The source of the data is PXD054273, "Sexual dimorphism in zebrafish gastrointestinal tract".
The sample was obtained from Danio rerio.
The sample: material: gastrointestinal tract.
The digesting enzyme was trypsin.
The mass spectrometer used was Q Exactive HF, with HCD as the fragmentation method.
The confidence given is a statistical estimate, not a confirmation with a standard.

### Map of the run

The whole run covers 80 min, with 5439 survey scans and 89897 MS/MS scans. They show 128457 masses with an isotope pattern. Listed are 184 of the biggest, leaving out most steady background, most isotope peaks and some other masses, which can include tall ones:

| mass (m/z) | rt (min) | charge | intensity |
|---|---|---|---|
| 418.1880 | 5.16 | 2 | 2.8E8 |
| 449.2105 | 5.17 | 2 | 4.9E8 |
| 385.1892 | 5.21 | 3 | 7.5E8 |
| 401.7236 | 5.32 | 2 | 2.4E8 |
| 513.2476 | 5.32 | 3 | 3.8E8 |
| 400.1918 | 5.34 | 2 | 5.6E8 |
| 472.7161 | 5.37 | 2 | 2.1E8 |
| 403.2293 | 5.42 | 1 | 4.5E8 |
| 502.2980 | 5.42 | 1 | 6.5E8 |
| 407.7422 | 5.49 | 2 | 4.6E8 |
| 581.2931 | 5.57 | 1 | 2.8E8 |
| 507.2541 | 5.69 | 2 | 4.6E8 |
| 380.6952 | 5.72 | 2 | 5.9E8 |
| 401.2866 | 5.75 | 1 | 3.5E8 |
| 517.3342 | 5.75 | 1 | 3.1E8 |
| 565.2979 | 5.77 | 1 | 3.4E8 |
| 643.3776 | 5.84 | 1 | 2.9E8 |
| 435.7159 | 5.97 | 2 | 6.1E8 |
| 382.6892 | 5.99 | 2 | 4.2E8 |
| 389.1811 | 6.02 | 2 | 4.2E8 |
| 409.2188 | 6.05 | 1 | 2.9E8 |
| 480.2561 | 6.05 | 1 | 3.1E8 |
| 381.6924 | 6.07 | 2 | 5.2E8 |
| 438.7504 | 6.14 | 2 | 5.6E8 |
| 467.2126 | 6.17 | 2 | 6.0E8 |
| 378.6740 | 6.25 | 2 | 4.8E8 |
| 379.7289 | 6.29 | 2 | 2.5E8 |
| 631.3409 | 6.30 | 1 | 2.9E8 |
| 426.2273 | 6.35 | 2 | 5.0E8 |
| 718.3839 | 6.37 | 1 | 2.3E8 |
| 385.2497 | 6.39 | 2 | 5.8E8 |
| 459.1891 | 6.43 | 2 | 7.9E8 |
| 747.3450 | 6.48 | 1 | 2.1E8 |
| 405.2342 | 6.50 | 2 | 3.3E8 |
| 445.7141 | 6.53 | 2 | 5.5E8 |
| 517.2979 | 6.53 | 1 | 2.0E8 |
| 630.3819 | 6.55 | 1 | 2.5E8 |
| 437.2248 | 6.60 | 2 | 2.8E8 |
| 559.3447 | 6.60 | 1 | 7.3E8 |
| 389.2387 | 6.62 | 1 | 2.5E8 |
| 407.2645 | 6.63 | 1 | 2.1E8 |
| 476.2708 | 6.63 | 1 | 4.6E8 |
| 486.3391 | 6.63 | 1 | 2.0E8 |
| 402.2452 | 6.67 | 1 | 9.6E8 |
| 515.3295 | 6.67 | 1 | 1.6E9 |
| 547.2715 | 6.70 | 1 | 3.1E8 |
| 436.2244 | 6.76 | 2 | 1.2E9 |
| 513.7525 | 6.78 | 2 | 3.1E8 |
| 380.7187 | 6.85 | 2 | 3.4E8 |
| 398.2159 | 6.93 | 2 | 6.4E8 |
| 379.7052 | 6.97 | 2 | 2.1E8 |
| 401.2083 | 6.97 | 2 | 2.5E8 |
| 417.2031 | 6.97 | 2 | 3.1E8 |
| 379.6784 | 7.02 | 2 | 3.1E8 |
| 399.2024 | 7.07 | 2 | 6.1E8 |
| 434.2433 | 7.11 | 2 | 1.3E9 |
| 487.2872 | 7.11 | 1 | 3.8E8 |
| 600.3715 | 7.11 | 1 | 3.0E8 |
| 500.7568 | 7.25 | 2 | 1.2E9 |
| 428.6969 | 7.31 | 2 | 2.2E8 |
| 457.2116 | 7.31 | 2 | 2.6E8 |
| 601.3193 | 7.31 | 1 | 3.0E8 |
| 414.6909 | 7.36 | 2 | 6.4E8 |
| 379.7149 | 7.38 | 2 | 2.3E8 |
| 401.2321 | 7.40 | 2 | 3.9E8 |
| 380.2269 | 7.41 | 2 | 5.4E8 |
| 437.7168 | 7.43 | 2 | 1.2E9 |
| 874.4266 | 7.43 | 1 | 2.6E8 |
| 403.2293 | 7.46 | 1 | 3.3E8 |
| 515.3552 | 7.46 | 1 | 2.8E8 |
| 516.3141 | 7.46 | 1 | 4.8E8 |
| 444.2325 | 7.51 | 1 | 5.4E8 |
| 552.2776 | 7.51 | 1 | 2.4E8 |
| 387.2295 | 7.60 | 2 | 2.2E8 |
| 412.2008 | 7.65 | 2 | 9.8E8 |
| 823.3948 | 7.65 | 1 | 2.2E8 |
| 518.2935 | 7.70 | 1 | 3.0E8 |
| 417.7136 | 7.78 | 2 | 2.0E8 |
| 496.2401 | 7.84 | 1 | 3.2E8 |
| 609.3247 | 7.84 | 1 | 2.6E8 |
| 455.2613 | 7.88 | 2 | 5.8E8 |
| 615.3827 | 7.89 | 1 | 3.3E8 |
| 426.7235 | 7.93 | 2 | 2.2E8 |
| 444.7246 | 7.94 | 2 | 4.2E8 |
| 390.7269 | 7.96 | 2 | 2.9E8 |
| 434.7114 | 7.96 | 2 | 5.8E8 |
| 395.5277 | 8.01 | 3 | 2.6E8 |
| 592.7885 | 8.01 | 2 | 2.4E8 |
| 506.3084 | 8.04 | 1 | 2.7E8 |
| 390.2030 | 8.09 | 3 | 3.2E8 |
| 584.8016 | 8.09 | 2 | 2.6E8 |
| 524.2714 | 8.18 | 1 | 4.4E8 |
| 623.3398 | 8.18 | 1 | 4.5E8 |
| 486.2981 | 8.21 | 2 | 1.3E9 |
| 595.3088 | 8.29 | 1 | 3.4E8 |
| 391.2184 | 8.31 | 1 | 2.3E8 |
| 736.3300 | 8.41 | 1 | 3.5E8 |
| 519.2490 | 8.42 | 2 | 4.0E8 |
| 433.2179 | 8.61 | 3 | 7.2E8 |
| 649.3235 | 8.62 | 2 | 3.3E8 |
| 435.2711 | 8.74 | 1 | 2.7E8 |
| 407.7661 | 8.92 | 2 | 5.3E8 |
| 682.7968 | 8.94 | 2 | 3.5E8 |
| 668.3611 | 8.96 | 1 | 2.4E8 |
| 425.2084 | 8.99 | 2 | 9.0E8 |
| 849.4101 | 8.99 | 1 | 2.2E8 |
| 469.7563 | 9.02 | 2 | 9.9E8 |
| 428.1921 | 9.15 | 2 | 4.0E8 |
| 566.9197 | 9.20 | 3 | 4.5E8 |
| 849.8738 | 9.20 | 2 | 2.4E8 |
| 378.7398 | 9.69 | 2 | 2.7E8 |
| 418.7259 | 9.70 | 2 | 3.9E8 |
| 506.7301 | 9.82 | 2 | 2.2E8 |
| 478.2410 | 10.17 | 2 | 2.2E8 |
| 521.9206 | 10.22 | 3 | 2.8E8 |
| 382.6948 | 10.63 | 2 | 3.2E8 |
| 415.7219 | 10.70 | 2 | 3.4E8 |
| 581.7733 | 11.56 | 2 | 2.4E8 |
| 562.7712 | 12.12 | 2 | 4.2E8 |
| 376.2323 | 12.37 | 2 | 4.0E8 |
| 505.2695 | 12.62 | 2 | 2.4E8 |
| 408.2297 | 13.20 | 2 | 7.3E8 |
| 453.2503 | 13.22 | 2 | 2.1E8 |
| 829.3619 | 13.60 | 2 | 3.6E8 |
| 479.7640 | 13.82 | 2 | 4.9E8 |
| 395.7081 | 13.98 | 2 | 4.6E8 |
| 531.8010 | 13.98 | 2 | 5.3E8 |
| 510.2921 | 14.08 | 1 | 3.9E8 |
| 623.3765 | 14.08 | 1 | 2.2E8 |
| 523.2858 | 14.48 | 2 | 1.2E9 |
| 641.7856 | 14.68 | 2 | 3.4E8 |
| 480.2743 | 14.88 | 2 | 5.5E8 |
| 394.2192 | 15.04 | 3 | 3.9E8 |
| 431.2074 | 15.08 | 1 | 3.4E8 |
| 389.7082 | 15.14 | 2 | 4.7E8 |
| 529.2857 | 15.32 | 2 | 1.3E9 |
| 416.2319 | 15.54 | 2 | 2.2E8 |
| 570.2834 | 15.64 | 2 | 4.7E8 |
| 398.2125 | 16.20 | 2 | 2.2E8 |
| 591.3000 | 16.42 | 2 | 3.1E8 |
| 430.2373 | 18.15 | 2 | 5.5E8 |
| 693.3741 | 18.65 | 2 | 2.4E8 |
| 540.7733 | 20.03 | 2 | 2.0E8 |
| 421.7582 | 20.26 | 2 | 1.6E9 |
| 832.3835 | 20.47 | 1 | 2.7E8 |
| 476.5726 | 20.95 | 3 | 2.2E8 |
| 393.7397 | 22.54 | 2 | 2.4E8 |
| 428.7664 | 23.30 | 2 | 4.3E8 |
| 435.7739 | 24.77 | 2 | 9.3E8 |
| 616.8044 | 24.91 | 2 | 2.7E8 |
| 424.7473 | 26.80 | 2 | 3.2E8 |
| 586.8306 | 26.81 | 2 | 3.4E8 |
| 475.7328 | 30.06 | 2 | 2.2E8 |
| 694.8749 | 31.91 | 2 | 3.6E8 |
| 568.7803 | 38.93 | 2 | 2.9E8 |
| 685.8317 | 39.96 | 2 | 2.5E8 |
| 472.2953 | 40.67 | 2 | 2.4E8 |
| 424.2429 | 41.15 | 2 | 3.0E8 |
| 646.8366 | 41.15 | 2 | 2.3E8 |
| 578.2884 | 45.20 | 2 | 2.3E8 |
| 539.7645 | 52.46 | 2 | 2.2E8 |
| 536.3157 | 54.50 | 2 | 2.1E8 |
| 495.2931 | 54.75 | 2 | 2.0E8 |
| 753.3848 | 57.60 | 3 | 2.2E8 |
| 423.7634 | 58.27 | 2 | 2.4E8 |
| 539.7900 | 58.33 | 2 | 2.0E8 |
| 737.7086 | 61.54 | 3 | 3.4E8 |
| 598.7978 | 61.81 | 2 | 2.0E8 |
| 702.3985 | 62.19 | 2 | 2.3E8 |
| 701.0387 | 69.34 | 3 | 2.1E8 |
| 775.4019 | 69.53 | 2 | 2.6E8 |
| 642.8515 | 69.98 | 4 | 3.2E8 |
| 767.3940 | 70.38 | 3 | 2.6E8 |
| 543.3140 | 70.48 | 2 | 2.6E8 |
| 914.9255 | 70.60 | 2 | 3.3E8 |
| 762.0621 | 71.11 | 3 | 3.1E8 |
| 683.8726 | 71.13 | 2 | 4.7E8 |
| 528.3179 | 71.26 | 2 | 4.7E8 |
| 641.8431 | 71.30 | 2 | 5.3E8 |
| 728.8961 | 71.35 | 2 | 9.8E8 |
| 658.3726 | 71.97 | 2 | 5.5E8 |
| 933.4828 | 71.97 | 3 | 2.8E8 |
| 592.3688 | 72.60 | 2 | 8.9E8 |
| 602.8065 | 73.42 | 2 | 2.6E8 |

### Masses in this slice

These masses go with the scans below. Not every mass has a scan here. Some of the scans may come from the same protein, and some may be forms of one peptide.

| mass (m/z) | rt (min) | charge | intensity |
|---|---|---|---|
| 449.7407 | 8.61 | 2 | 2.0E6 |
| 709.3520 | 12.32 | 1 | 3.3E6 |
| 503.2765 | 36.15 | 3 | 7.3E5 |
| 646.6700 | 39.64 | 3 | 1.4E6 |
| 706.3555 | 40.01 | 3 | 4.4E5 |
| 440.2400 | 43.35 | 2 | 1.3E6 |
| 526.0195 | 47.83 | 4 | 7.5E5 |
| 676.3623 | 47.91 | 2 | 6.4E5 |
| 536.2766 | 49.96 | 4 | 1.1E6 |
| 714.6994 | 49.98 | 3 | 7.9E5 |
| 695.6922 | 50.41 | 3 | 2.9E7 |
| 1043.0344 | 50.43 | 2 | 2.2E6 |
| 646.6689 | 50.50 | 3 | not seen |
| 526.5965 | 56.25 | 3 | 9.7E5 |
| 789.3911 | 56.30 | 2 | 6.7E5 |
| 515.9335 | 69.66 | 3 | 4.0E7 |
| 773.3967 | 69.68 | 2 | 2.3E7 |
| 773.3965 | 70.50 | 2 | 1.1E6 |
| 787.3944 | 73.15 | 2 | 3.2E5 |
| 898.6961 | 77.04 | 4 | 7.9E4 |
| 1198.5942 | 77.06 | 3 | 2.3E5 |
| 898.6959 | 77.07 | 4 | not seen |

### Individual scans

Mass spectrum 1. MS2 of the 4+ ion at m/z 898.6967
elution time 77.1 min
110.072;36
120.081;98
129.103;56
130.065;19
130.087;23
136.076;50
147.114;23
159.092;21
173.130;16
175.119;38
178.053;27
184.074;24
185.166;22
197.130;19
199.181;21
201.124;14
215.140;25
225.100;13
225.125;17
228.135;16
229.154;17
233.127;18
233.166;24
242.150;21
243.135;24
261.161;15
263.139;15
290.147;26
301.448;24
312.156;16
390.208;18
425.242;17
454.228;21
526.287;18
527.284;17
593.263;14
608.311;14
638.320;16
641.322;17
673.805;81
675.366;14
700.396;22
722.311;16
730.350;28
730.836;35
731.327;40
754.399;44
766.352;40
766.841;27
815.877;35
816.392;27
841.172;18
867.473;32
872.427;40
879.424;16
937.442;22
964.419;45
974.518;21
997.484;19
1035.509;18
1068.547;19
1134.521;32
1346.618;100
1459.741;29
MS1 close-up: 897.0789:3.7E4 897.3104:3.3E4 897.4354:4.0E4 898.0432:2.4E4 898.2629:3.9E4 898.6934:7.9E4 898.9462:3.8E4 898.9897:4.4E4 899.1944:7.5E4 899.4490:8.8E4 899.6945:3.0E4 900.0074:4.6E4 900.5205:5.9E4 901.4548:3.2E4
Peak assignments: 175.119: y1 +R, 290.147: y2 +D, 964.419: y8, 1134.521: y10 +GL, 1346.618: y12 +PD, 673.805: y12++, 730.836: y13++ +N, 766.352: y14++ +A, 815.877: y15++ +V, 872.427: y16++ +I, 312.156: b3 +DPV, 425.242: b4 +L, 526.287: b5 +T, 641.322: b6 +D, 754.399: b7 +I, 867.473: b8 +L, 1068.547: b10 +NS, 1459.741: b13 +YDI, 722.311: y13-NH3++, 197.130: int. PV, 215.140: int. LT, 225.100: int. HS, 225.125: int. LE-H2O, 228.135: int. LN, 233.166: int. IF-CO, 242.150: int. GLA, 243.135: int. LE, 261.161: int. IF, 390.208: int. FLE, 110.072: imm(H), 120.081: imm(F), 136.076: imm(Y)
Likeliest peptide: DPVLTDILNSYDIFLEIVANPDGLAYTHSDDR
Estimated probability: 99%

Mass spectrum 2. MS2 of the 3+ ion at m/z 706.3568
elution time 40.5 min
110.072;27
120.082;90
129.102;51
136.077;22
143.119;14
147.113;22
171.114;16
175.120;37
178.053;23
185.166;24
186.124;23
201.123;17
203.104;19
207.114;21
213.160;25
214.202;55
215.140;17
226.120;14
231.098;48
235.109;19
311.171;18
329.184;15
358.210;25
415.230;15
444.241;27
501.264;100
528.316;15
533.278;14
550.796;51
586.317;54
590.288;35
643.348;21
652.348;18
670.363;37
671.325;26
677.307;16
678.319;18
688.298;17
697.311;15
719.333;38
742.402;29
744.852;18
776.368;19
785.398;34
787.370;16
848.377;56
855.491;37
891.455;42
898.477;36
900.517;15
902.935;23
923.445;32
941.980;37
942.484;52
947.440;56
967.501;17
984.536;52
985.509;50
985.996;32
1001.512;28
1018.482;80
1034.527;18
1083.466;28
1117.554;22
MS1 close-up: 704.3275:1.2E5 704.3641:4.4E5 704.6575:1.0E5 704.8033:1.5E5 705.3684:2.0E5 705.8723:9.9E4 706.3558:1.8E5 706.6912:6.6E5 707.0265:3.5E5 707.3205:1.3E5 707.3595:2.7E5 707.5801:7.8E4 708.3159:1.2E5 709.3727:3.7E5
Peak assignments: 175.120: y1 +R, 670.363: y6, 785.398: y7 +D, 898.477: y8 +I, 891.455: y16++, 941.980: y17++ +T, 985.509: y18++ +S, 235.109: b2 +FS, 1001.512: b10, 501.264: b10++, 652.348: y6-H2O, 207.114: a2, 110.072: imm(H), 120.082: imm(F), 942.484: y17++ M+1
Likeliest peptide: FSTGANRPGIW[+31.9898]IDTGIHSR
Estimated probability: 20%
Next best: FSTGANRPGIW[+31.9898]IDTGLHSR [20%]
I/L variants: identical fragment masses.

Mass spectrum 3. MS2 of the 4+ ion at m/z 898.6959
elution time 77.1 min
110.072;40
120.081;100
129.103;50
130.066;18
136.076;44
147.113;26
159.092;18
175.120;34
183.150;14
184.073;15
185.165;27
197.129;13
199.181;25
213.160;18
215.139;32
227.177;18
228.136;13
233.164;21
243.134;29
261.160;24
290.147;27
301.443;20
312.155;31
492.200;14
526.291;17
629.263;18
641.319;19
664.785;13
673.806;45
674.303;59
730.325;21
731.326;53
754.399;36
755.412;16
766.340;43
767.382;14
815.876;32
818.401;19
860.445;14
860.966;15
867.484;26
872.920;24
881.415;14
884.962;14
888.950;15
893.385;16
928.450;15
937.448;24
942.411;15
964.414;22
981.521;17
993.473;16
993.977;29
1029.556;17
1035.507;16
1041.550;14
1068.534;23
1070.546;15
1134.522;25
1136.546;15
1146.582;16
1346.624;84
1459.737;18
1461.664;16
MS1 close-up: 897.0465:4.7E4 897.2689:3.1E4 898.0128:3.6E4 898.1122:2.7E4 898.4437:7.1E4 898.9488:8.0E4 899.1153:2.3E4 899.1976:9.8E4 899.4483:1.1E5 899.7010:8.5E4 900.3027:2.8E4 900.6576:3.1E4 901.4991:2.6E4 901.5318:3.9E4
Same precursor as scan 1 and at about the same time. Shared peaks include that scan's b13, y1, y2, y8, y10, y12++, y14++ and y15++.
Peak assignments: 175.120: y1 +R, 290.147: y2 +D, 492.200: y4 +SD, 629.263: y5 +H, 730.325: y6 +T, 893.385: y7 +Y, 964.414: y8 +A, 1134.522: y10 +GL, 673.806: y12++ +PD, 766.340: y14++ +AN, 815.876: y15++ +V, 993.473: y18++ +LEI, 312.155: b3 +DPV, 526.291: b5 +LT, 641.319: b6 +D, 754.399: b7 +I, 867.484: b8 +L, 981.521: b9 +N, 1346.624: b12 +SYD, 1459.737: b13 +I, 664.785: y12-H2O++, 185.165: int. VL-CO, 197.129: int. PV, 199.181: int. IL-CO, 213.160: int. VL, 215.139: int. LT, 227.177: int. IL, 228.136: int. LN, 233.164: int. IF-CO, 243.134: int. LE, 261.160: int. IF, 110.072: imm(H), 120.081: imm(F), 136.076: imm(Y), 674.303: y12++ M+1, 993.977: y18++ M+1
Likeliest peptide: DPVLTDILNSYDIFLEIVANPDGLAYTHSDDR
Estimated probability: 99%

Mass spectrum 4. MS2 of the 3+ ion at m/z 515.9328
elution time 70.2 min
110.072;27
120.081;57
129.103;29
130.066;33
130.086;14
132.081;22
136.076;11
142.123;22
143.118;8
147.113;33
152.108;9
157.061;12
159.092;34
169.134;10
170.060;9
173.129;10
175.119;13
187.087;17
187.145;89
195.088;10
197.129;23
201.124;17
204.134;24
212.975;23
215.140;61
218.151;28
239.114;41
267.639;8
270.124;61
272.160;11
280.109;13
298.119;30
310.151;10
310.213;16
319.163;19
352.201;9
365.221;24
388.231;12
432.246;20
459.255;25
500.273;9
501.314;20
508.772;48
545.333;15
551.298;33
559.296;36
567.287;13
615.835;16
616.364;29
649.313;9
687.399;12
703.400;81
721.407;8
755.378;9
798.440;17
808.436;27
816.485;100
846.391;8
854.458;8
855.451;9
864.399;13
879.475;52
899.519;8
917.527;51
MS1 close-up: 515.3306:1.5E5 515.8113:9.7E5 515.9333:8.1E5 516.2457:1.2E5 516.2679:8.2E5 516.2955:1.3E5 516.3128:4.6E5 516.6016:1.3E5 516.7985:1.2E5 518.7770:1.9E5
Peak assignments: 147.113: y1 +K, 218.151: y2 +A, 365.221: y3 +F, 551.298: y4 +W, 721.407: y6 +GI, 808.436: y7 +S, 879.475: y8 +A, 508.772: y9++ +H, 559.296: y10++ +T, 615.835: y11++ +I, 129.103: y1-H2O, 130.086: y1-NH3, 201.124: y2-NH3, 267.639: y4-NH3++, 298.119: b2-H2O, 649.313: b5-H2O, 864.399: b8-H2O, 310.151: int. THA, 352.201: int. ITH, 110.072: imm(H), 120.081: imm(F), 159.092: imm(W)
Likeliest peptide: EWITHASGIWFAK
Estimated probability: 99%
Probable second peptide in the scan: LTLSALLDGK/2 at m/z 515.81, with 204.134: y2, 215.140: b2, 319.163: y3, 432.246: y4, 545.333: y5, 616.364: y6, 703.400: y7, 816.485: y8, 917.527: y9

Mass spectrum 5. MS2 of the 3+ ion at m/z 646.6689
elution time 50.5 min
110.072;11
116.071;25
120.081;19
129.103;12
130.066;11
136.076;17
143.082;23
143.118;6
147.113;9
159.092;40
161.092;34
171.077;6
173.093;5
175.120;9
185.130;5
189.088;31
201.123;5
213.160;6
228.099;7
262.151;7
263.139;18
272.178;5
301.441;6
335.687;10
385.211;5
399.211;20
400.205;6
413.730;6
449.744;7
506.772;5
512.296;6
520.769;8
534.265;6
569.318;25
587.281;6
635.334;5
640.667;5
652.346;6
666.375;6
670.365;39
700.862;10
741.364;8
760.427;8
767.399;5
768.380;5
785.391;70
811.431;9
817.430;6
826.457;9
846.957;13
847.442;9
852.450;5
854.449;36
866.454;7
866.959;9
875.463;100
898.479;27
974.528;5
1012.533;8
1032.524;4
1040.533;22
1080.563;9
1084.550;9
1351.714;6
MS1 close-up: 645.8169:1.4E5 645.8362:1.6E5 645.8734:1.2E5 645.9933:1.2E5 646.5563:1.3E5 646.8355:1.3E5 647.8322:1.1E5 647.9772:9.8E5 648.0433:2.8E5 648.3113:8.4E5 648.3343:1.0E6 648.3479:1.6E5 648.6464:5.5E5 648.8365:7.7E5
Peak assignments: 175.120: y1 +R, 262.151: y2 +S, 399.211: y3 +H, 512.296: y4 +I, 569.318: y5 +G, 670.365: y6 +T, 335.687: y6++, 785.391: y7 +D, 898.479: y8 +I, 449.744: y8++, 1084.550: y9 +W, 1351.714: y12 +PGI, 811.431: y14++ +NR, 846.957: y15++ +A, 875.463: y16++ +G, 189.088: b2 +ST, 741.364: b8, 854.449: b9 +I, 1040.533: b10 +W, 520.769: b10++, 652.346: y6-H2O, 534.265: y9-NH3++, 866.454: y16-H2O++, 866.959: y16-NH3++, 171.077: b2-H2O, 228.099: b3-H2O, 161.092: a2, 826.457: a9, 1012.533: a10, 640.667: prec-H2O+++, 110.072: imm(H), 159.092: imm(W)
Likeliest peptide: STGANRPGIWIDTGIHSR
Estimated probability: 50%
Next best: STGANRPGIWIDTGLHSR [50%]
I/L variants: identical fragment masses.

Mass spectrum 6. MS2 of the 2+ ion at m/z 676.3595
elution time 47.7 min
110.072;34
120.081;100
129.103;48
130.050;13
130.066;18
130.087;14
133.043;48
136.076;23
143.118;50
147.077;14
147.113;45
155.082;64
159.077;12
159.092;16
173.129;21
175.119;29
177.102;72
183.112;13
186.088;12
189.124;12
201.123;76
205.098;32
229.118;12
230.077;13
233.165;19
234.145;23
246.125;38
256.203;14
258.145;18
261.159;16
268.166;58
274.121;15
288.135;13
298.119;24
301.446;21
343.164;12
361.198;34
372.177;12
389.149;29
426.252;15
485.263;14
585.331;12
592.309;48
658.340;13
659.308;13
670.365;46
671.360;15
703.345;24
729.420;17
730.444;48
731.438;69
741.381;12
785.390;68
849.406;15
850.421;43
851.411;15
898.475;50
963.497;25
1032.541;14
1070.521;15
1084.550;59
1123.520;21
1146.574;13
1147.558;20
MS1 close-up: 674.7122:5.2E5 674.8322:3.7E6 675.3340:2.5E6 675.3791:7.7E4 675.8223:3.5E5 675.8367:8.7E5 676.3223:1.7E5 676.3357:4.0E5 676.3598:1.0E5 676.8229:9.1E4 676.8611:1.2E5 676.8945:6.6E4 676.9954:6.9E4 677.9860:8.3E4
Peak assignments: 175.119: y1 +R, 670.365: y6, 785.390: y7 +D, 898.475: y8 +I, 1084.550: y9 +W, 155.082: b2 +PG, 268.166: b3 +I, 110.072: imm(H), 159.092: imm(W)
Likeliest peptide: PGIWIDTGIHSR
Estimated probability: 50%
Next best: PGIWIDTGLHSR [50%]
I/L variants: identical fragment masses.

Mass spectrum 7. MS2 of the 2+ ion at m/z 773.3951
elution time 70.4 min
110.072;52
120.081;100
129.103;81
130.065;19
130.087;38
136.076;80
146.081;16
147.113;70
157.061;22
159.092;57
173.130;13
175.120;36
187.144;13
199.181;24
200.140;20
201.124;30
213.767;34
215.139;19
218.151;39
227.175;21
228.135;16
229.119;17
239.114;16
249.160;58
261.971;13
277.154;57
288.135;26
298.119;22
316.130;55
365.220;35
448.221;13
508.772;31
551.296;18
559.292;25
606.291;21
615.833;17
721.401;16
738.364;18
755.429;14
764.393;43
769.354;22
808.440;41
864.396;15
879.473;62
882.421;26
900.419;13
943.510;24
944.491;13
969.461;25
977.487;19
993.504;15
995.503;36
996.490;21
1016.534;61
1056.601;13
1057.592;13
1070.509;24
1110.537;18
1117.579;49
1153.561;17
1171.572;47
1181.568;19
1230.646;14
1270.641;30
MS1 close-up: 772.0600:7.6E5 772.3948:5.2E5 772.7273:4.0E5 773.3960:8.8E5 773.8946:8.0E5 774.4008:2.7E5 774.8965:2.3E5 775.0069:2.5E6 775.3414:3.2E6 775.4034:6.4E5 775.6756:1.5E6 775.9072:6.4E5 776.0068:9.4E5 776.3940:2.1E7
Same neutral mass as scan 4, at another charge and at about the same time. The peaks in common include scan 4's y3, y4, y6, y7, y8, y9++, y10++ and y11++.
Peak assignments: 147.113: y1 +K, 218.151: y2 +A, 365.220: y3 +F, 551.296: y4 +W, 721.401: y6 +GI, 808.440: y7 +S, 879.473: y8 +A, 1016.534: y9 +H, 508.772: y9++, 1117.579: y10 +T, 559.292: y10++, 1230.646: y11 +I, 615.833: y11++, 316.130: b2 +EW, 738.364: b6, 882.421: b8 +SG, 995.503: b9 +I, 1181.568: b10 +W, 129.103: y1-H2O, 130.087: y1-NH3, 200.140: y2-H2O, 201.124: y2-NH3, 298.119: b2-H2O, 864.396: b8-H2O, 977.487: b9-H2O, 288.135: a2, 764.393: prec-H2O++, 187.144: int. IT-CO, 215.139: int. IT, 239.114: int. TH, 110.072: imm(H), 120.081: imm(F), 159.092: imm(W)
Likeliest peptide: EWITHASGIWFAK
Estimated probability: 99%

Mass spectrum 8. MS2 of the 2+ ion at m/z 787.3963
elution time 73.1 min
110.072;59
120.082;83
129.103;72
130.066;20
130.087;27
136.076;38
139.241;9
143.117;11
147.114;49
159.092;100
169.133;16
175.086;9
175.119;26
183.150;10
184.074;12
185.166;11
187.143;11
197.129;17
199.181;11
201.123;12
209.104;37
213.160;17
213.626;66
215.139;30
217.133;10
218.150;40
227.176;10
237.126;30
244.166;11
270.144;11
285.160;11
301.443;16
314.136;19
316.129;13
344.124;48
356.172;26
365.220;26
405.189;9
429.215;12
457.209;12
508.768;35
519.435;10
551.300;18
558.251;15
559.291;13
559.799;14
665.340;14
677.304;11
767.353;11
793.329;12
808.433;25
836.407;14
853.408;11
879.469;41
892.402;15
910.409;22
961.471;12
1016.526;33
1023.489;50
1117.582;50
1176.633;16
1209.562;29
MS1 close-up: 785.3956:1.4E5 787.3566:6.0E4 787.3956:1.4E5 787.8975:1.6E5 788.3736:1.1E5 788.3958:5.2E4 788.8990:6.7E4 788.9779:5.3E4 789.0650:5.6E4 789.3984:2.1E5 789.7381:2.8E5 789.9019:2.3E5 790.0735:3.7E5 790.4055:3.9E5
Relative to scan 4, the neutral mass is about 28.00 Da heavier. Shared peaks include that scan's y1, y2, y3, y4, y7, y8, y9++ and y10++.
Peak assignments: 147.114: y1 +K, 218.150: y2 +A, 365.220: y3 +F, 551.300: y4 +W, 808.433: y7 +SGI, 879.469: y8 +A, 1016.526: y9 +H, 508.768: y9++, 1117.582: y10 +T, 559.291: y10++, 344.124: b2 +[+27.9949]-EW, 457.209: b3 +I, 558.251: b4 +T, 910.409: b8, 1023.489: b9 +I, 1209.562: b10 +W, 129.103: y1-H2O, 130.087: y1-NH3, 201.123: y2-NH3, 677.304: b5-H2O, 892.402: b8-H2O, 316.129: a2, 429.215: a3, 187.143: int. IT-CO, 197.129: int. IT-H2O, 209.104: int. HA, 215.139: int. IT, 405.189: int. WFA, 110.072: imm(H), 120.082: imm(F), 159.092: imm(W)
Likeliest peptide: [+27.9949]-EWITHASGIWFAK
Estimated probability: 90%

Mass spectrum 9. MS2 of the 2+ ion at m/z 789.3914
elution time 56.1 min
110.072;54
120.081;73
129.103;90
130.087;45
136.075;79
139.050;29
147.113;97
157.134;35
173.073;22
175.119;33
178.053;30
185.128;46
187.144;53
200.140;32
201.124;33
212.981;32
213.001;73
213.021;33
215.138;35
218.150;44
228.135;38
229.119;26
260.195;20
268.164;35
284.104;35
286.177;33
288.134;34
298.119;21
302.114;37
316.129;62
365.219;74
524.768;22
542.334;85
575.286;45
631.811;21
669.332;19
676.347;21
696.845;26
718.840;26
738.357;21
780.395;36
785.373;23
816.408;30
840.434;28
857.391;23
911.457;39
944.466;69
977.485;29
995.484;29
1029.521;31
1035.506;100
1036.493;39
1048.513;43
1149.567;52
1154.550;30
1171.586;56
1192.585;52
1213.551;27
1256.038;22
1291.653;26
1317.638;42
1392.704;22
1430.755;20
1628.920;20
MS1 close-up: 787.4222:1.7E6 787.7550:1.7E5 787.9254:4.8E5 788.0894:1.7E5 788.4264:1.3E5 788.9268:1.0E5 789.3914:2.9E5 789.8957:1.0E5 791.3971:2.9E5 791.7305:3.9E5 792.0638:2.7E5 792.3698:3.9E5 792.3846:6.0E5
Compared with scan 4, this peptide measures about 31.99 Da heavier. The peaks in common include scan 4's y1, y2 and y3. Shifted by that mass, divided by the ion's charge: scan 4's y7 to 840.434, y8 to 911.457, y9++ to 524.768, y10++ to 575.286.
Peak assignments: 147.113: y1 +K, 218.150: y2 +A, 365.219: y3 +F, 840.434: y7, 911.457: y8 +A, 1048.513: y9 +H, 524.768: y9++, 1149.567: y10 +T, 575.286: y10++, 316.129: b2 +EW, 738.357: b6, 995.484: b9 +SGI, 1213.551: b10 +W[+31.9898], 129.103: y1-H2O, 130.087: y1-NH3, 200.140: y2-H2O, 201.124: y2-NH3, 298.119: b2-H2O, 977.485: b9-H2O, 288.134: a2, 780.395: prec-H2O++, 110.072: imm(H), 120.081: imm(F)
Likeliest peptide: EWITHASGIW[+31.9898]FAK
Estimated probability: 90%

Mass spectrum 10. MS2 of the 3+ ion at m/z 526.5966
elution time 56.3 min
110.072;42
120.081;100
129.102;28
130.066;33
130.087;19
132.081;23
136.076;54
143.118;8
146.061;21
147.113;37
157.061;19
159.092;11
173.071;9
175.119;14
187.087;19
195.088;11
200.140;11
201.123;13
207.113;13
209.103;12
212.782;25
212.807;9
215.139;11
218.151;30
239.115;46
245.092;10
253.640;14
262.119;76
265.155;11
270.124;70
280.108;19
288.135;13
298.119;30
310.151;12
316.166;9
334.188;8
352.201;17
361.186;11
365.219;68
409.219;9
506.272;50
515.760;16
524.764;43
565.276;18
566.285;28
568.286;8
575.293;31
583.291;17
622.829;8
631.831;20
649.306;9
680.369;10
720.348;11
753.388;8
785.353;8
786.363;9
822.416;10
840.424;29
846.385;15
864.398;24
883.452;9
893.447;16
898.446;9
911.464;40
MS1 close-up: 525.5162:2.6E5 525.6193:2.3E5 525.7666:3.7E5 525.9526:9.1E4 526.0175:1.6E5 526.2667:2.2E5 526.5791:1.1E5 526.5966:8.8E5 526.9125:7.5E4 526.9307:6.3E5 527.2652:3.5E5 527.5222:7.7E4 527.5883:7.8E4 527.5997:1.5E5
Same neutral mass as scan 9, in a different charge state and at about the same time. Recurring here: scan 9's y1, y2, y3, y7, y8, y9++ and y10++.
Peak assignments: 147.113: y1 +K, 218.151: y2 +A, 365.219: y3 +F, 583.291: y4 +W[+31.9898], 753.388: y6 +GI, 840.424: y7 +S, 911.464: y8 +A, 524.764: y9++ +H, 575.293: y10++ +T, 631.831: y11++ +I, 129.102: y1-H2O, 130.087: y1-NH3, 200.140: y2-H2O, 201.123: y2-NH3, 565.276: y4-H2O, 822.416: y7-H2O, 893.447: y8-H2O, 515.760: y9-H2O++, 566.285: y10-H2O++, 622.829: y11-H2O++, 298.119: b2-H2O, 649.306: b5-H2O, 720.348: b6-H2O, 864.398: b8-H2O, 288.135: a2, 209.103: int. HA, 215.139: int. IT, 239.115: int. TH, 310.151: int. THA, 334.188: int. ITH-H2O, 352.201: int. ITH, 110.072: imm(H), 120.081: imm(F), 159.092: imm(W)
Likeliest peptide: EWITHASGIW[+31.9898]FAK
Estimated probability: 90%

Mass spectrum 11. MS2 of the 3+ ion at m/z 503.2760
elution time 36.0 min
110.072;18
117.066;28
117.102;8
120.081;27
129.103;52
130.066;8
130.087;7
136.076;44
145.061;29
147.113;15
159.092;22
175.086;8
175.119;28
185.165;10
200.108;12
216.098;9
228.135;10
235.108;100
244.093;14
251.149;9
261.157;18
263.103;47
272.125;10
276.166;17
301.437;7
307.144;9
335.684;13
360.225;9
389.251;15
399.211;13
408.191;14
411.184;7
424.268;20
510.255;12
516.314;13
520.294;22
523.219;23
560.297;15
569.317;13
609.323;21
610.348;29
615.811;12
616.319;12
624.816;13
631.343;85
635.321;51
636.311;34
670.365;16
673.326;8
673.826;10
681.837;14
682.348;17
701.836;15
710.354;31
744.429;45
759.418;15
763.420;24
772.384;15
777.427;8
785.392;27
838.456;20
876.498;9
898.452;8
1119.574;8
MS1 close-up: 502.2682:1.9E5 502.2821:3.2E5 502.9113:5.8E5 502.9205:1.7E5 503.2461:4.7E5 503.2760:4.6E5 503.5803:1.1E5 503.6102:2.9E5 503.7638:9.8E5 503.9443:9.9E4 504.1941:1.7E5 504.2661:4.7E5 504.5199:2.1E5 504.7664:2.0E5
Peak assignments: 175.119: y1 +R, 399.211: y3 +HS, 200.108: y3++, 569.317: y5 +GI, 670.365: y6 +T, 335.684: y6++, 785.392: y7 +D, 424.268: b4, 610.348: b5 +W, 838.456: b7 +ID, 110.072: imm(H), 159.092: imm(W)
Likeliest peptide: RPGIWIDTGIHSR
Estimated probability: 50%
Next best: RPGIWIDTGLHSR [50%]
I/L variants: identical fragment masses.

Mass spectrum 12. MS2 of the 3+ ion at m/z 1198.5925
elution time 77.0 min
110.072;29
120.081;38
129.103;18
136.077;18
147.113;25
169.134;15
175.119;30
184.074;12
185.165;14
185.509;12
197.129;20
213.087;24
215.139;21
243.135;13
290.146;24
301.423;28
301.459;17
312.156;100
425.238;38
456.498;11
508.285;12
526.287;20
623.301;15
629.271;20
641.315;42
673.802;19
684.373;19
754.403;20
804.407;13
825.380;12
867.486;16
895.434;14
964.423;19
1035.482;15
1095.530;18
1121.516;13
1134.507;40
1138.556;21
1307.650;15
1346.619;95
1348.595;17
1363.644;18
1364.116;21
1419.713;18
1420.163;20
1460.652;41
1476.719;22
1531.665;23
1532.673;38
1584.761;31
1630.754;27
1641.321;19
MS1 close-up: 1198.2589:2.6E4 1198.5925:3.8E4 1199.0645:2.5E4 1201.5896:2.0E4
Peak assignments: 175.119: y1 +R, 290.146: y2 +D, 629.271: y5 +HSD, 964.423: y8 +AYT, 1134.507: y10 +GL, 1346.619: y12 +PD, 673.802: y12++, 1460.652: y13 +N, 1531.665: y14 +A, 1630.754: y15 +V, 1363.644: y24++, 1420.163: y25++ +L, 1476.719: y26++ +I, 1584.761: y28++ +TD, 1641.321: y29++ +L, 213.087: b2 +DP, 312.156: b3 +V, 425.238: b4 +L, 526.287: b5 +T, 641.315: b6 +D, 754.403: b7 +I, 867.486: b8 +L, 508.285: b5-H2O, 623.301: b6-H2O, 169.134: int. PV-CO, 197.129: int. PV, 215.139: int. LT, 243.135: int. LE, 110.072: imm(H), 120.081: imm(F), 136.077: imm(Y), 1532.673: y14 M+1
Likeliest peptide: DPVLTDILN[+0.9840]SYDIFLEIVANPDGLAYTHSDDR via the M+1 peak
Estimated probability: 75%
Next best: DPVLTDILNSYDIFLEIVAN[+0.9840]PDGLAYTHSDDR via the M+1 peak [10%]; DPVLTDILNSYDIFLEIVANPDGLAYTHSDDR via the M+2 peak [5%]
The extra dalton could be deamidation or an isotope peak.

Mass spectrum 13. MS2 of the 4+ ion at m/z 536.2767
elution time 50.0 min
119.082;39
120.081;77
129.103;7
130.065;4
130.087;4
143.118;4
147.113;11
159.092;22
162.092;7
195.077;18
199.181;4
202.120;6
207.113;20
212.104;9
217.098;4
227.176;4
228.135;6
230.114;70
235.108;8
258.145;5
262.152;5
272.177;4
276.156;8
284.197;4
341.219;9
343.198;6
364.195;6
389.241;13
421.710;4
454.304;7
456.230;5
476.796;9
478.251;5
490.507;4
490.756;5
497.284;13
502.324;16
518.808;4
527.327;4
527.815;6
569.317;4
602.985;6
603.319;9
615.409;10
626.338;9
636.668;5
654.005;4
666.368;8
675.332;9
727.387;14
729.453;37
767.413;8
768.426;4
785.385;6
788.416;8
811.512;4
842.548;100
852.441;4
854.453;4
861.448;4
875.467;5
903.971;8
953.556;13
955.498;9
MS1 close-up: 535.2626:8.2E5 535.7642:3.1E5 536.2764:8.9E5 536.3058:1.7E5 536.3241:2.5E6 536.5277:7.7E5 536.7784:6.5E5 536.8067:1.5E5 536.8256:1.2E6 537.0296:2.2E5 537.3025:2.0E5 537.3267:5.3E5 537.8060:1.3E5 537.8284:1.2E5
Peak assignments: 262.152: y2 +SR, 456.230: y3 +H[+57.0215], 569.317: y4 +I, 626.338: y5 +G, 727.387: y6 +T, 364.195: y6++, 421.710: y7++ +D, 955.498: y8 +I, 478.251: y8++, 875.467: y15++, 903.971: y16++ +G, 602.985: y16+++, 636.668: y17+++ +T, 235.108: b2 +FS, 276.156: y4-H2O++, 217.098: b2-H2O, 207.113: a2, 212.104: int. TGA-H2O, 230.114: int. TGA, 120.081: imm(F), 159.092: imm(W), 603.319: y16+++ M+1
Likeliest peptide: FSTGANRPGIWIDTGIH[+57.0215]SR
Estimated probability: 45%
Next best: FSTGANRPGIWIDTGLH[+57.0215]SR [45%]
I/L variants: identical fragment masses.

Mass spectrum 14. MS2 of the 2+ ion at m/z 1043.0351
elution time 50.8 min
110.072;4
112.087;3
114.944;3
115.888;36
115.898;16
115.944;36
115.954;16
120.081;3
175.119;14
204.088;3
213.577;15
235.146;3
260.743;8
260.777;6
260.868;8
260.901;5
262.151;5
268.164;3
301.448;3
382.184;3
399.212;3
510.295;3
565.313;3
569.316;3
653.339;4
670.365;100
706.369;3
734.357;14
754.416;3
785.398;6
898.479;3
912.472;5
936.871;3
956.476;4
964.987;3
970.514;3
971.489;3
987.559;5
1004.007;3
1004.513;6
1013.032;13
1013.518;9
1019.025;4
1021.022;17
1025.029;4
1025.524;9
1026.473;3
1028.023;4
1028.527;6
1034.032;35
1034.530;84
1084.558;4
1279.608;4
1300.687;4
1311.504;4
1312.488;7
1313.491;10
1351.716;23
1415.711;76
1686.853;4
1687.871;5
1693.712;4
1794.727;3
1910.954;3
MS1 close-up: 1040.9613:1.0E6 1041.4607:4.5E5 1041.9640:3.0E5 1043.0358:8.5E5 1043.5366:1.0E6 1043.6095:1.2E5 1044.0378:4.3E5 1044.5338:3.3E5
Peak assignments: 175.119: y1 +R, 262.151: y2 +S, 399.212: y3 +H, 569.316: y5 +GI, 670.365: y6 +T, 785.398: y7 +D, 898.479: y8 +I, 1084.558: y9 +W, 1351.716: y12 +PGI, 754.416: y13++ +R, 734.357: b7, 1300.687: b12, 1415.711: b13 +D, 1686.853: b16 +TGI, 912.472: b17++ +H, 1910.954: b18 +S, 382.184: y3-NH3, 653.339: y6-NH3, 706.369: a7, 1034.032: prec-H2O++, 1034.530: prec-NH3++, 268.164: int. PGI, 110.072: imm(H), 112.087: imm(R-NH3), 120.081: imm(F), 1687.871: b16 M+1
Likeliest peptide: FSTGANRPGIWIDTGIHSR
Estimated probability: 50%
Next best: FSTGANRPGIWIDTGLHSR [50%]
I/L variants: identical fragment masses.

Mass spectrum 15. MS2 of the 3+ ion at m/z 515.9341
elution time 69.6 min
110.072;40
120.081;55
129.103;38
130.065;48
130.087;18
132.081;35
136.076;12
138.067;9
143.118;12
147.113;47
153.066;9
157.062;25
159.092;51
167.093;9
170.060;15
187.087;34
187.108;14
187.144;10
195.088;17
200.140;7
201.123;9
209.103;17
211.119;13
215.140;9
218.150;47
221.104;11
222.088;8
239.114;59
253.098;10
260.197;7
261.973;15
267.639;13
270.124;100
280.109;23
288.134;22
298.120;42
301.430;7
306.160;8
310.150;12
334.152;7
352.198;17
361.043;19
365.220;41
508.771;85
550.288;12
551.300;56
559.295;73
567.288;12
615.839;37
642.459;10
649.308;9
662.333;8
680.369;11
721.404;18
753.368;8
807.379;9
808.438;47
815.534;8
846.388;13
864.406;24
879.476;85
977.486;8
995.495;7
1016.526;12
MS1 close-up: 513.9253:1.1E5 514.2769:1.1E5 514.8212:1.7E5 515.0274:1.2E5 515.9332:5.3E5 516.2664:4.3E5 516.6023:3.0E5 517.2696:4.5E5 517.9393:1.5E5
Same precursor as scan 4. Recurring here: that scan's y3, y4, y6, y7, y8, y9++, y10++ and y11++.
Peak assignments: 147.113: y1 +K, 218.150: y2 +A, 365.220: y3 +F, 551.300: y4 +W, 721.404: y6 +GI, 808.438: y7 +S, 879.476: y8 +A, 1016.526: y9 +H, 508.771: y9++, 559.295: y10++ +T, 615.839: y11++ +I, 995.495: b9, 129.103: y1-H2O, 130.087: y1-NH3, 200.140: y2-H2O, 201.123: y2-NH3, 267.639: y4-NH3++, 550.288: y10-H2O++, 298.120: b2-H2O, 649.308: b5-H2O, 807.379: b7-H2O, 864.406: b8-H2O, 977.486: b9-H2O, 288.134: a2, 187.144: int. IT-CO, 209.103: int. HA, 211.119: int. TH-CO, 215.140: int. IT, 221.104: int. TH-H2O, 239.114: int. TH, 310.150: int. THA, 352.198: int. ITH, 110.072: imm(H), 120.081: imm(F), 159.092: imm(W)
Likeliest peptide: EWITHASGIWFAK
Estimated probability: 99%

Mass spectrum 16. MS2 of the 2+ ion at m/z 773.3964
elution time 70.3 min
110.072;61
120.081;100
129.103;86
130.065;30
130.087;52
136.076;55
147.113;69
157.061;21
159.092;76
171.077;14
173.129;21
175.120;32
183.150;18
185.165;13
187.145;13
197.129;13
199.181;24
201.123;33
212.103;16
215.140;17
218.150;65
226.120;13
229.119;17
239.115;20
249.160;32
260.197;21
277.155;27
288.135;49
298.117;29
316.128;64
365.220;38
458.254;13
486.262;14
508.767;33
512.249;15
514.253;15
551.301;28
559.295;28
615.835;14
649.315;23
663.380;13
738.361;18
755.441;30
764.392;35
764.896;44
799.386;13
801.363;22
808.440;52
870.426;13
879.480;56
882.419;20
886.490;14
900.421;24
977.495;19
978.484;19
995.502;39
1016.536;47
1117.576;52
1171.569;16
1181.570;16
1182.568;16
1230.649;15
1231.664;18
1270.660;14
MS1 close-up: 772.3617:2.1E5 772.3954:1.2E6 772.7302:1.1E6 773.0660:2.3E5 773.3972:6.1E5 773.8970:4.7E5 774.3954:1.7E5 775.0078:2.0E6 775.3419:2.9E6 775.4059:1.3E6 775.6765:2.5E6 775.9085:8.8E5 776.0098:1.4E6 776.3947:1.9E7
The same neutral mass as scan 4, in a different charge state and at about the same time. Recurring here: scan 4's y2, y3, y4, y7, y8, y9++, y10++ and y11++.
Peak assignments: 147.113: y1 +K, 218.150: y2 +A, 365.220: y3 +F, 551.301: y4 +W, 808.440: y7 +SGI, 879.480: y8 +A, 1016.536: y9 +H, 508.767: y9++, 1117.576: y10 +T, 559.295: y10++, 1230.649: y11 +I, 615.835: y11++, 316.128: b2 +EW, 738.361: b6, 882.419: b8 +SG, 995.502: b9 +I, 1181.570: b10 +W, 129.103: y1-H2O, 130.087: y1-NH3, 201.123: y2-NH3, 298.117: b2-H2O, 512.249: b4-H2O, 649.315: b5-H2O, 977.495: b9-H2O, 288.135: a2, 764.392: prec-H2O++, 764.896: prec-NH3++, 187.145: int. IT-CO, 197.129: int. IT-H2O, 215.140: int. IT, 239.115: int. TH, 110.072: imm(H), 120.081: imm(F), 159.092: imm(W), 1182.568: b10 M+1
Likeliest peptide: EWITHASGIWFAK
Estimated probability: 99%

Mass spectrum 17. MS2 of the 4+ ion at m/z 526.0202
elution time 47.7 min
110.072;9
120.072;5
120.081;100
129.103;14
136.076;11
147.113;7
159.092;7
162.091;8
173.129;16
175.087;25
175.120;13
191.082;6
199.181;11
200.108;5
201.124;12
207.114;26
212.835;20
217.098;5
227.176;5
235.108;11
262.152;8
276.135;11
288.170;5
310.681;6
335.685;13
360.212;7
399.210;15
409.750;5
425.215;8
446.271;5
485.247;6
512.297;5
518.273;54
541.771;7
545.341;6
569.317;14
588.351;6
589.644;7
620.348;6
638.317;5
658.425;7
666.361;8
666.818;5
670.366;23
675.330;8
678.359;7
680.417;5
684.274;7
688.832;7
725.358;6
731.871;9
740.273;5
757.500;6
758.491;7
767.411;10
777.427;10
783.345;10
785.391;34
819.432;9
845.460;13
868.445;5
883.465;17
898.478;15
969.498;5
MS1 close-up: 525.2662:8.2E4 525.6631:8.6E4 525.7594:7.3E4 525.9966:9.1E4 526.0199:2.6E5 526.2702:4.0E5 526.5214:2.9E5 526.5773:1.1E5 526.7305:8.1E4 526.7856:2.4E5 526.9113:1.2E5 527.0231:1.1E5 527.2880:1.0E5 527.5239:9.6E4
Peak assignments: 175.120: y1 +R, 262.152: y2 +S, 399.210: y3 +H, 200.108: y3++, 512.297: y4 +I, 569.317: y5 +G, 670.366: y6 +T, 335.685: y6++, 785.391: y7 +D, 898.478: y8 +I, 819.432: y14++, 883.465: y16++ +GA, 235.108: b2 +FS, 217.098: b2-H2O, 207.114: a2, 110.072: imm(H), 120.081: imm(F), 159.092: imm(W)
Likeliest peptide: FSTGANRP[+15.9949]GIWIDTGIHSR
Estimated probability: 55%
Next best: FSTGANRPGIW[+15.9949]IDTGIHSR [10%]; FSTGANRPGIW[+15.9949]IDTGLHSR [10%]

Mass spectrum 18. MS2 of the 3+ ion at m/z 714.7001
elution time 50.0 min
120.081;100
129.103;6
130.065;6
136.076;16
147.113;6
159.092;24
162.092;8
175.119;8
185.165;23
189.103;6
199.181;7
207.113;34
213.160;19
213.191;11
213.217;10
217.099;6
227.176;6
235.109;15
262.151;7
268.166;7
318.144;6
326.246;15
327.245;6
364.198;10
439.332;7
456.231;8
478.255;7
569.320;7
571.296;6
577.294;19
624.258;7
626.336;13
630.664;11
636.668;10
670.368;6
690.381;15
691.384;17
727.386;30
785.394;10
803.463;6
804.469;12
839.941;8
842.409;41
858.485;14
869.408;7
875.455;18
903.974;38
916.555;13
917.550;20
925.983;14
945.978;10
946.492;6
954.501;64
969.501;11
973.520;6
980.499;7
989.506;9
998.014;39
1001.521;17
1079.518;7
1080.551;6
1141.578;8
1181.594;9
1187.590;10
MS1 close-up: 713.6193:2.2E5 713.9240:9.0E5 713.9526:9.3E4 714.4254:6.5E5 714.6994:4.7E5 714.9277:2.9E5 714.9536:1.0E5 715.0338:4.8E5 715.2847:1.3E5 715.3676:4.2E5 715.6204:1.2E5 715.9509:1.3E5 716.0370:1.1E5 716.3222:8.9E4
Peak assignments: 175.119: y1 +R, 262.151: y2 +S, 456.231: y3 +H[+57.0215], 569.320: y4 +I, 626.336: y5 +G, 727.386: y6 +T, 364.198: y6++, 842.409: y7 +D, 478.255: y8++ +I, 1141.578: y9 +W, 571.296: y9++, 839.941: y14++, 875.455: y15++ +A, 903.974: y16++ +G, 954.501: y17++ +T, 636.668: y17+++, 998.014: y18++ +S, 235.109: b2 +FS, 1001.521: b10, 1187.590: b11 +W, 945.978: y17-NH3++, 989.506: y18-NH3++, 217.099: b2-H2O, 318.144: b3-H2O, 207.113: a2, 973.520: a10, 268.166: int. PGI, 120.081: imm(F), 159.092: imm(W)
Likeliest peptide: FSTGANRPGIWIDTGIH[+57.0215]SR
Estimated probability: 45%
Next best: FSTGANRPGIWIDTGLH[+57.0215]SR [45%]
I/L variants: identical fragment masses.

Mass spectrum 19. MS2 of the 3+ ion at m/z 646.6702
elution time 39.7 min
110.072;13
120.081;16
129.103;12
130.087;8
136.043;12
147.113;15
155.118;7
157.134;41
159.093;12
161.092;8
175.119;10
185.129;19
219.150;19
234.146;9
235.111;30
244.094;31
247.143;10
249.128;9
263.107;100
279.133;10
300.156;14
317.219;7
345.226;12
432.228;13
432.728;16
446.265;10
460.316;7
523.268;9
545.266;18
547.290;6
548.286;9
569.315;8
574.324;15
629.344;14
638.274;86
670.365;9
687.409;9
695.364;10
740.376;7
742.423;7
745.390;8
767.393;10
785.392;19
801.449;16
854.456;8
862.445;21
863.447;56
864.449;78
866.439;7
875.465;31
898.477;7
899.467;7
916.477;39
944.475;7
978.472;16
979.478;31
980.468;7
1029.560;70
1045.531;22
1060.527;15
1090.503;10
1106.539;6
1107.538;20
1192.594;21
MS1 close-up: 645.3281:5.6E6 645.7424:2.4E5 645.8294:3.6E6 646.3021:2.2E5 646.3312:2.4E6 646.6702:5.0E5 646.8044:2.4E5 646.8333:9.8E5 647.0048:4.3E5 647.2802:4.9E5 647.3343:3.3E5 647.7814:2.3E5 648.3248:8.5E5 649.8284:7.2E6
Peak assignments: 175.119: y1 +R, 569.315: y5, 670.365: y6 +T, 785.392: y7 +D, 898.477: y8 +I, 875.465: y16++, 854.456: b9, 161.092: a2, 110.072: imm(H), 159.093: imm(W)
Likeliest peptide: STGANRPGIWIDTGIHSR
Estimated probability: 45%
Next best: STGANRPGIWIDTGLHSR [45%]
I/L variants: identical fragment masses.

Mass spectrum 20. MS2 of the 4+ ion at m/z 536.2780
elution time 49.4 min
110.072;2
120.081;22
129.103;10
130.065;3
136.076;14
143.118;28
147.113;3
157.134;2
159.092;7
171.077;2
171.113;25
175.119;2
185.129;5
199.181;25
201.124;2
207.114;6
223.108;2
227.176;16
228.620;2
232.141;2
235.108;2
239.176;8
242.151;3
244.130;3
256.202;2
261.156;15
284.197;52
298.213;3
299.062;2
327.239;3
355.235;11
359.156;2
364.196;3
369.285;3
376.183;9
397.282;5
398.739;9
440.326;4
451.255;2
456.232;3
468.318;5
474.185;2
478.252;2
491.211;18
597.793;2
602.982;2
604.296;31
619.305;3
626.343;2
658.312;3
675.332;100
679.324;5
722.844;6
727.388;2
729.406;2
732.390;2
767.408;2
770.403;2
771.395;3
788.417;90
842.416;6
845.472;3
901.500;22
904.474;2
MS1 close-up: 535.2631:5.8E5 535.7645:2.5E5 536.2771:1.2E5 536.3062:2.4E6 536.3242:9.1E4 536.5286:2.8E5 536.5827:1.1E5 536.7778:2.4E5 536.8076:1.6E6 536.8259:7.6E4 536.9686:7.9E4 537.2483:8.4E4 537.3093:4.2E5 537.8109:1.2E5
Peak assignments: 175.119: y1 +R, 456.232: y3 +H[+57.0215]S, 228.620: y3++, 626.343: y5 +GI, 727.388: y6 +T, 364.196: y6++, 842.416: y7 +D, 478.252: y8++ +I, 602.982: y16+++, 235.108: b2 +FS, 207.114: a2, 110.072: imm(H), 120.081: imm(F), 159.092: imm(W)
Likeliest peptide: FSTGANRPGIWIDTGIH[+57.0215]SR
Estimated probability: 20%
Next best: FSTGANRPGIWIDTGLH[+57.0215]SR [20%]
I/L variants: identical fragment masses.

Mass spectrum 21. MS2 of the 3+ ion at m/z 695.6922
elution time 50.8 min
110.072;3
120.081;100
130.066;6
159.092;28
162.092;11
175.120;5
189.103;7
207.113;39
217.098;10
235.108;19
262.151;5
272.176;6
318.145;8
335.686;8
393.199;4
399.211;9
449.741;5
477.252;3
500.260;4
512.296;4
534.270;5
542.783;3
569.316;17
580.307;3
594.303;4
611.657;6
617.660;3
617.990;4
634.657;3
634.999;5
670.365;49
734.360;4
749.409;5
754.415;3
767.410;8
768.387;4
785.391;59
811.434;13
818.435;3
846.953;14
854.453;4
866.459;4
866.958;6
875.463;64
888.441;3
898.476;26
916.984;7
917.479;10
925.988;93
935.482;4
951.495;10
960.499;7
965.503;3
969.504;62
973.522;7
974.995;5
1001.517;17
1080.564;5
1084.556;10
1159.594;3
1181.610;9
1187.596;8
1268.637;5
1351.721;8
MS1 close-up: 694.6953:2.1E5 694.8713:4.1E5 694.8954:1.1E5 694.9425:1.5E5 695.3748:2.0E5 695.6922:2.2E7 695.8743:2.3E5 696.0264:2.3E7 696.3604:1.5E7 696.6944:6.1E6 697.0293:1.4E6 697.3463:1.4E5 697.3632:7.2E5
Peak assignments: 175.120: y1 +R, 262.151: y2 +S, 399.211: y3 +H, 512.296: y4 +I, 569.316: y5 +G, 670.365: y6 +T, 335.686: y6++, 785.391: y7 +D, 393.199: y7++, 898.476: y8 +I, 449.741: y8++, 1084.556: y9 +W, 542.783: y9++, 1351.721: y12 +PGI, 754.415: y13++ +R, 811.434: y14++ +N, 846.953: y15++ +A, 875.463: y16++ +G, 925.988: y17++ +T, 617.660: y17+++, 969.504: y18++ +S, 235.108: b2 +FS, 734.360: b7, 888.441: b9 +PG, 1001.517: b10 +I, 1187.596: b11 +W, 594.303: b11++, 534.270: y9-NH3++, 866.459: y16-H2O++, 866.958: y16-NH3++, 916.984: y17-H2O++, 917.479: y17-NH3++, 960.499: y18-H2O++, 217.098: b2-H2O, 318.145: b3-H2O, 207.113: a2, 973.522: a10, 110.072: imm(H), 120.081: imm(F), 159.092: imm(W), 617.990: y17+++ M+1
Likeliest peptide: FSTGANRPGIWIDTGIHSR
Estimated probability: 50%
Next best: FSTGANRPGIWIDTGLHSR [50%]
I/L variants: identical fragment masses.

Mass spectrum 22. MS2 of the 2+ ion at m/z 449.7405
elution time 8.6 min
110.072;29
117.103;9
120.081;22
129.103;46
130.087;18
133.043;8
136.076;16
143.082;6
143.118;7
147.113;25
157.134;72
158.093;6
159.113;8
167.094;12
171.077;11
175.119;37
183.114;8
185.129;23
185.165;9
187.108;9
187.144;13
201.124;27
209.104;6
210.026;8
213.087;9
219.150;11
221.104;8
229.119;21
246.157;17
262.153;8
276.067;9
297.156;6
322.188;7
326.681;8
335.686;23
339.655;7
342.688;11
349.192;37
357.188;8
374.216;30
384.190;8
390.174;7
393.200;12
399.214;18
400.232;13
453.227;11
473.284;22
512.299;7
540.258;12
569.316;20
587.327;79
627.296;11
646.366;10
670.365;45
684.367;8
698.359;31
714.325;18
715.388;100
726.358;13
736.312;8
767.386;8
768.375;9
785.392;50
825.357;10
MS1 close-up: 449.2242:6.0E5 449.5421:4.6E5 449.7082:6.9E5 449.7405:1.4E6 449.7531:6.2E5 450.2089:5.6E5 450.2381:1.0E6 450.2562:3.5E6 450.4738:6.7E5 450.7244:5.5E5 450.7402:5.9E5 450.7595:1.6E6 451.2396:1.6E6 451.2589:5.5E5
Peak assignments: 175.119: y1 +R, 262.153: y2 +S, 399.214: y3 +H, 512.299: y4 +I, 569.316: y5 +G, 670.365: y6 +T, 335.686: y6++, 785.392: y7 +D, 393.200: y7++, 229.119: b2 +ID, 158.093: y1-NH3, 326.681: y6-H2O++, 767.386: y7-H2O, 384.190: y7-H2O++, 201.124: a2, 110.072: imm(H)
Likeliest peptide: IDTGIHSR
Estimated probability: 50%
Next best: IDTGLHSR [50%]
I/L variants: identical fragment masses.

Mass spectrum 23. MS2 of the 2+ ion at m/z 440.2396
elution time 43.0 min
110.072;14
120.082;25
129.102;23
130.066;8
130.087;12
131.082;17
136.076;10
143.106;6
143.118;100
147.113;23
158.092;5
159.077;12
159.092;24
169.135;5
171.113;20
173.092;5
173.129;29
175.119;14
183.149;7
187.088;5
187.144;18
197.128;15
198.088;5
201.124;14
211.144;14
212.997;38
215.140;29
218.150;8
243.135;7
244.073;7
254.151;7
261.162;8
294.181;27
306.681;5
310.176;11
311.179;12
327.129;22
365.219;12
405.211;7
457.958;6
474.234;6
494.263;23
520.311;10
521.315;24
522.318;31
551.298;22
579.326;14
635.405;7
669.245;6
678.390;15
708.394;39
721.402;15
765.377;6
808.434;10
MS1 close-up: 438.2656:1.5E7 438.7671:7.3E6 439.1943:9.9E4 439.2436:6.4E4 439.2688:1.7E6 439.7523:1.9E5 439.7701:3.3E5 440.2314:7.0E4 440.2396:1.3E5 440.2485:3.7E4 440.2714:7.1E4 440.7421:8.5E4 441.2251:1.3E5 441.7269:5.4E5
Compared with scan 7, this peptide measures about 666.31 Da lighter. The peaks in common include that scan's y1, y2, y3, y4, y6 and y7.
Peak assignments: 147.113: y1 +K, 218.150: y2 +A, 365.219: y3 +F, 551.298: y4 +W, 721.402: y6 +GI, 808.434: y7 +S, 159.077: b2 +AS, 129.102: y1-H2O, 130.087: y1-NH3, 201.124: y2-NH3, 198.088: b3-H2O, 131.082: a2, 120.082: imm(F), 159.092: imm(W)
Likeliest peptide: ASGIWFAK
Estimated probability: 99%

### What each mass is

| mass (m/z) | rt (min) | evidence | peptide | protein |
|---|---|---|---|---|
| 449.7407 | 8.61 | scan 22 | IDTGIHSR (I or L uncertain) | cpa1 |
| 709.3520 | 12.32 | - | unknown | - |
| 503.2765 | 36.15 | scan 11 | RPGIWIDTGIHSR (I or L uncertain) | cpa1 |
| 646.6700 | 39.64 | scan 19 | STGANRPGIWIDTGIHSR (I or L uncertain) | cpa1 |
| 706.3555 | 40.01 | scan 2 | FSTGANRPGIW[+31.9898]IDTGIHSR (only a guess) | cpa1, if the peptide is right |
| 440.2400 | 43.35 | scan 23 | ASGIWFAK | cpa1 |
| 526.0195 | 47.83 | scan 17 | FSTGANRP[+15.9949]GIWIDTGIHSR (uncertain) | cpa1, if the peptide is right |
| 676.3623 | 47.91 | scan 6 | PGIWIDTGIHSR (I or L uncertain) | cpa1 |
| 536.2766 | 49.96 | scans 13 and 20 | FSTGANRPGIWIDTGIH[+57.0215]SR (I or L uncertain) | cpa1 |
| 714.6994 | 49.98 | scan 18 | FSTGANRPGIWIDTGIH[+57.0215]SR (I or L uncertain) | cpa1 |
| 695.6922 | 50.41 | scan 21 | FSTGANRPGIWIDTGIHSR (I or L uncertain) | cpa1 |
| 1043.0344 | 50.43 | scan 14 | FSTGANRPGIWIDTGIHSR (I or L uncertain) | cpa1 |
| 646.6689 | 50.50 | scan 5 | STGANRPGIWIDTGIHSR (I or L uncertain) | cpa1 |
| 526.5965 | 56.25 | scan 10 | EWITHASGIW[+31.9898]FAK | cpa1 |
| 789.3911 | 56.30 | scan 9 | EWITHASGIW[+31.9898]FAK | cpa1 |
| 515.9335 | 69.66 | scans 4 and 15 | EWITHASGIWFAK | cpa1 |
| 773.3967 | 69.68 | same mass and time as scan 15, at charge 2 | EWITHASGIWFAK | cpa1 |
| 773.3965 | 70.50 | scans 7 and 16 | EWITHASGIWFAK | cpa1 |
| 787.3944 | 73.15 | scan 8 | [+27.9949]-EWITHASGIWFAK | cpa1 |
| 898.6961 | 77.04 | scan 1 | DPVLTDILNSYDIFLEIVANPDGLAYTHSDDR | cpa1 |
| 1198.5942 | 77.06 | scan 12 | DPVLTDILN[+0.9840]SYDIFLEIVANPDGLAYTHSDDR via the M+1 peak (uncertain) | cpa1 |
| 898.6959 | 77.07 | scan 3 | DPVLTDILNSYDIFLEIVANPDGLAYTHSDDR | cpa1 |

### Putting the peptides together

- Scans 1, 3, 4, 5, 6, 7, 8, 9, 10, 11, 12, 13, 14, 15, 16, 18, 19, 21, 22 and 23: 8 peptides of Carboxypeptidase A1 (cpa1, Q4VBJ2). These scans cover residues 162-193 and 202-233 of its 418 residues. Scans 2, 17 and 20 may belong here too.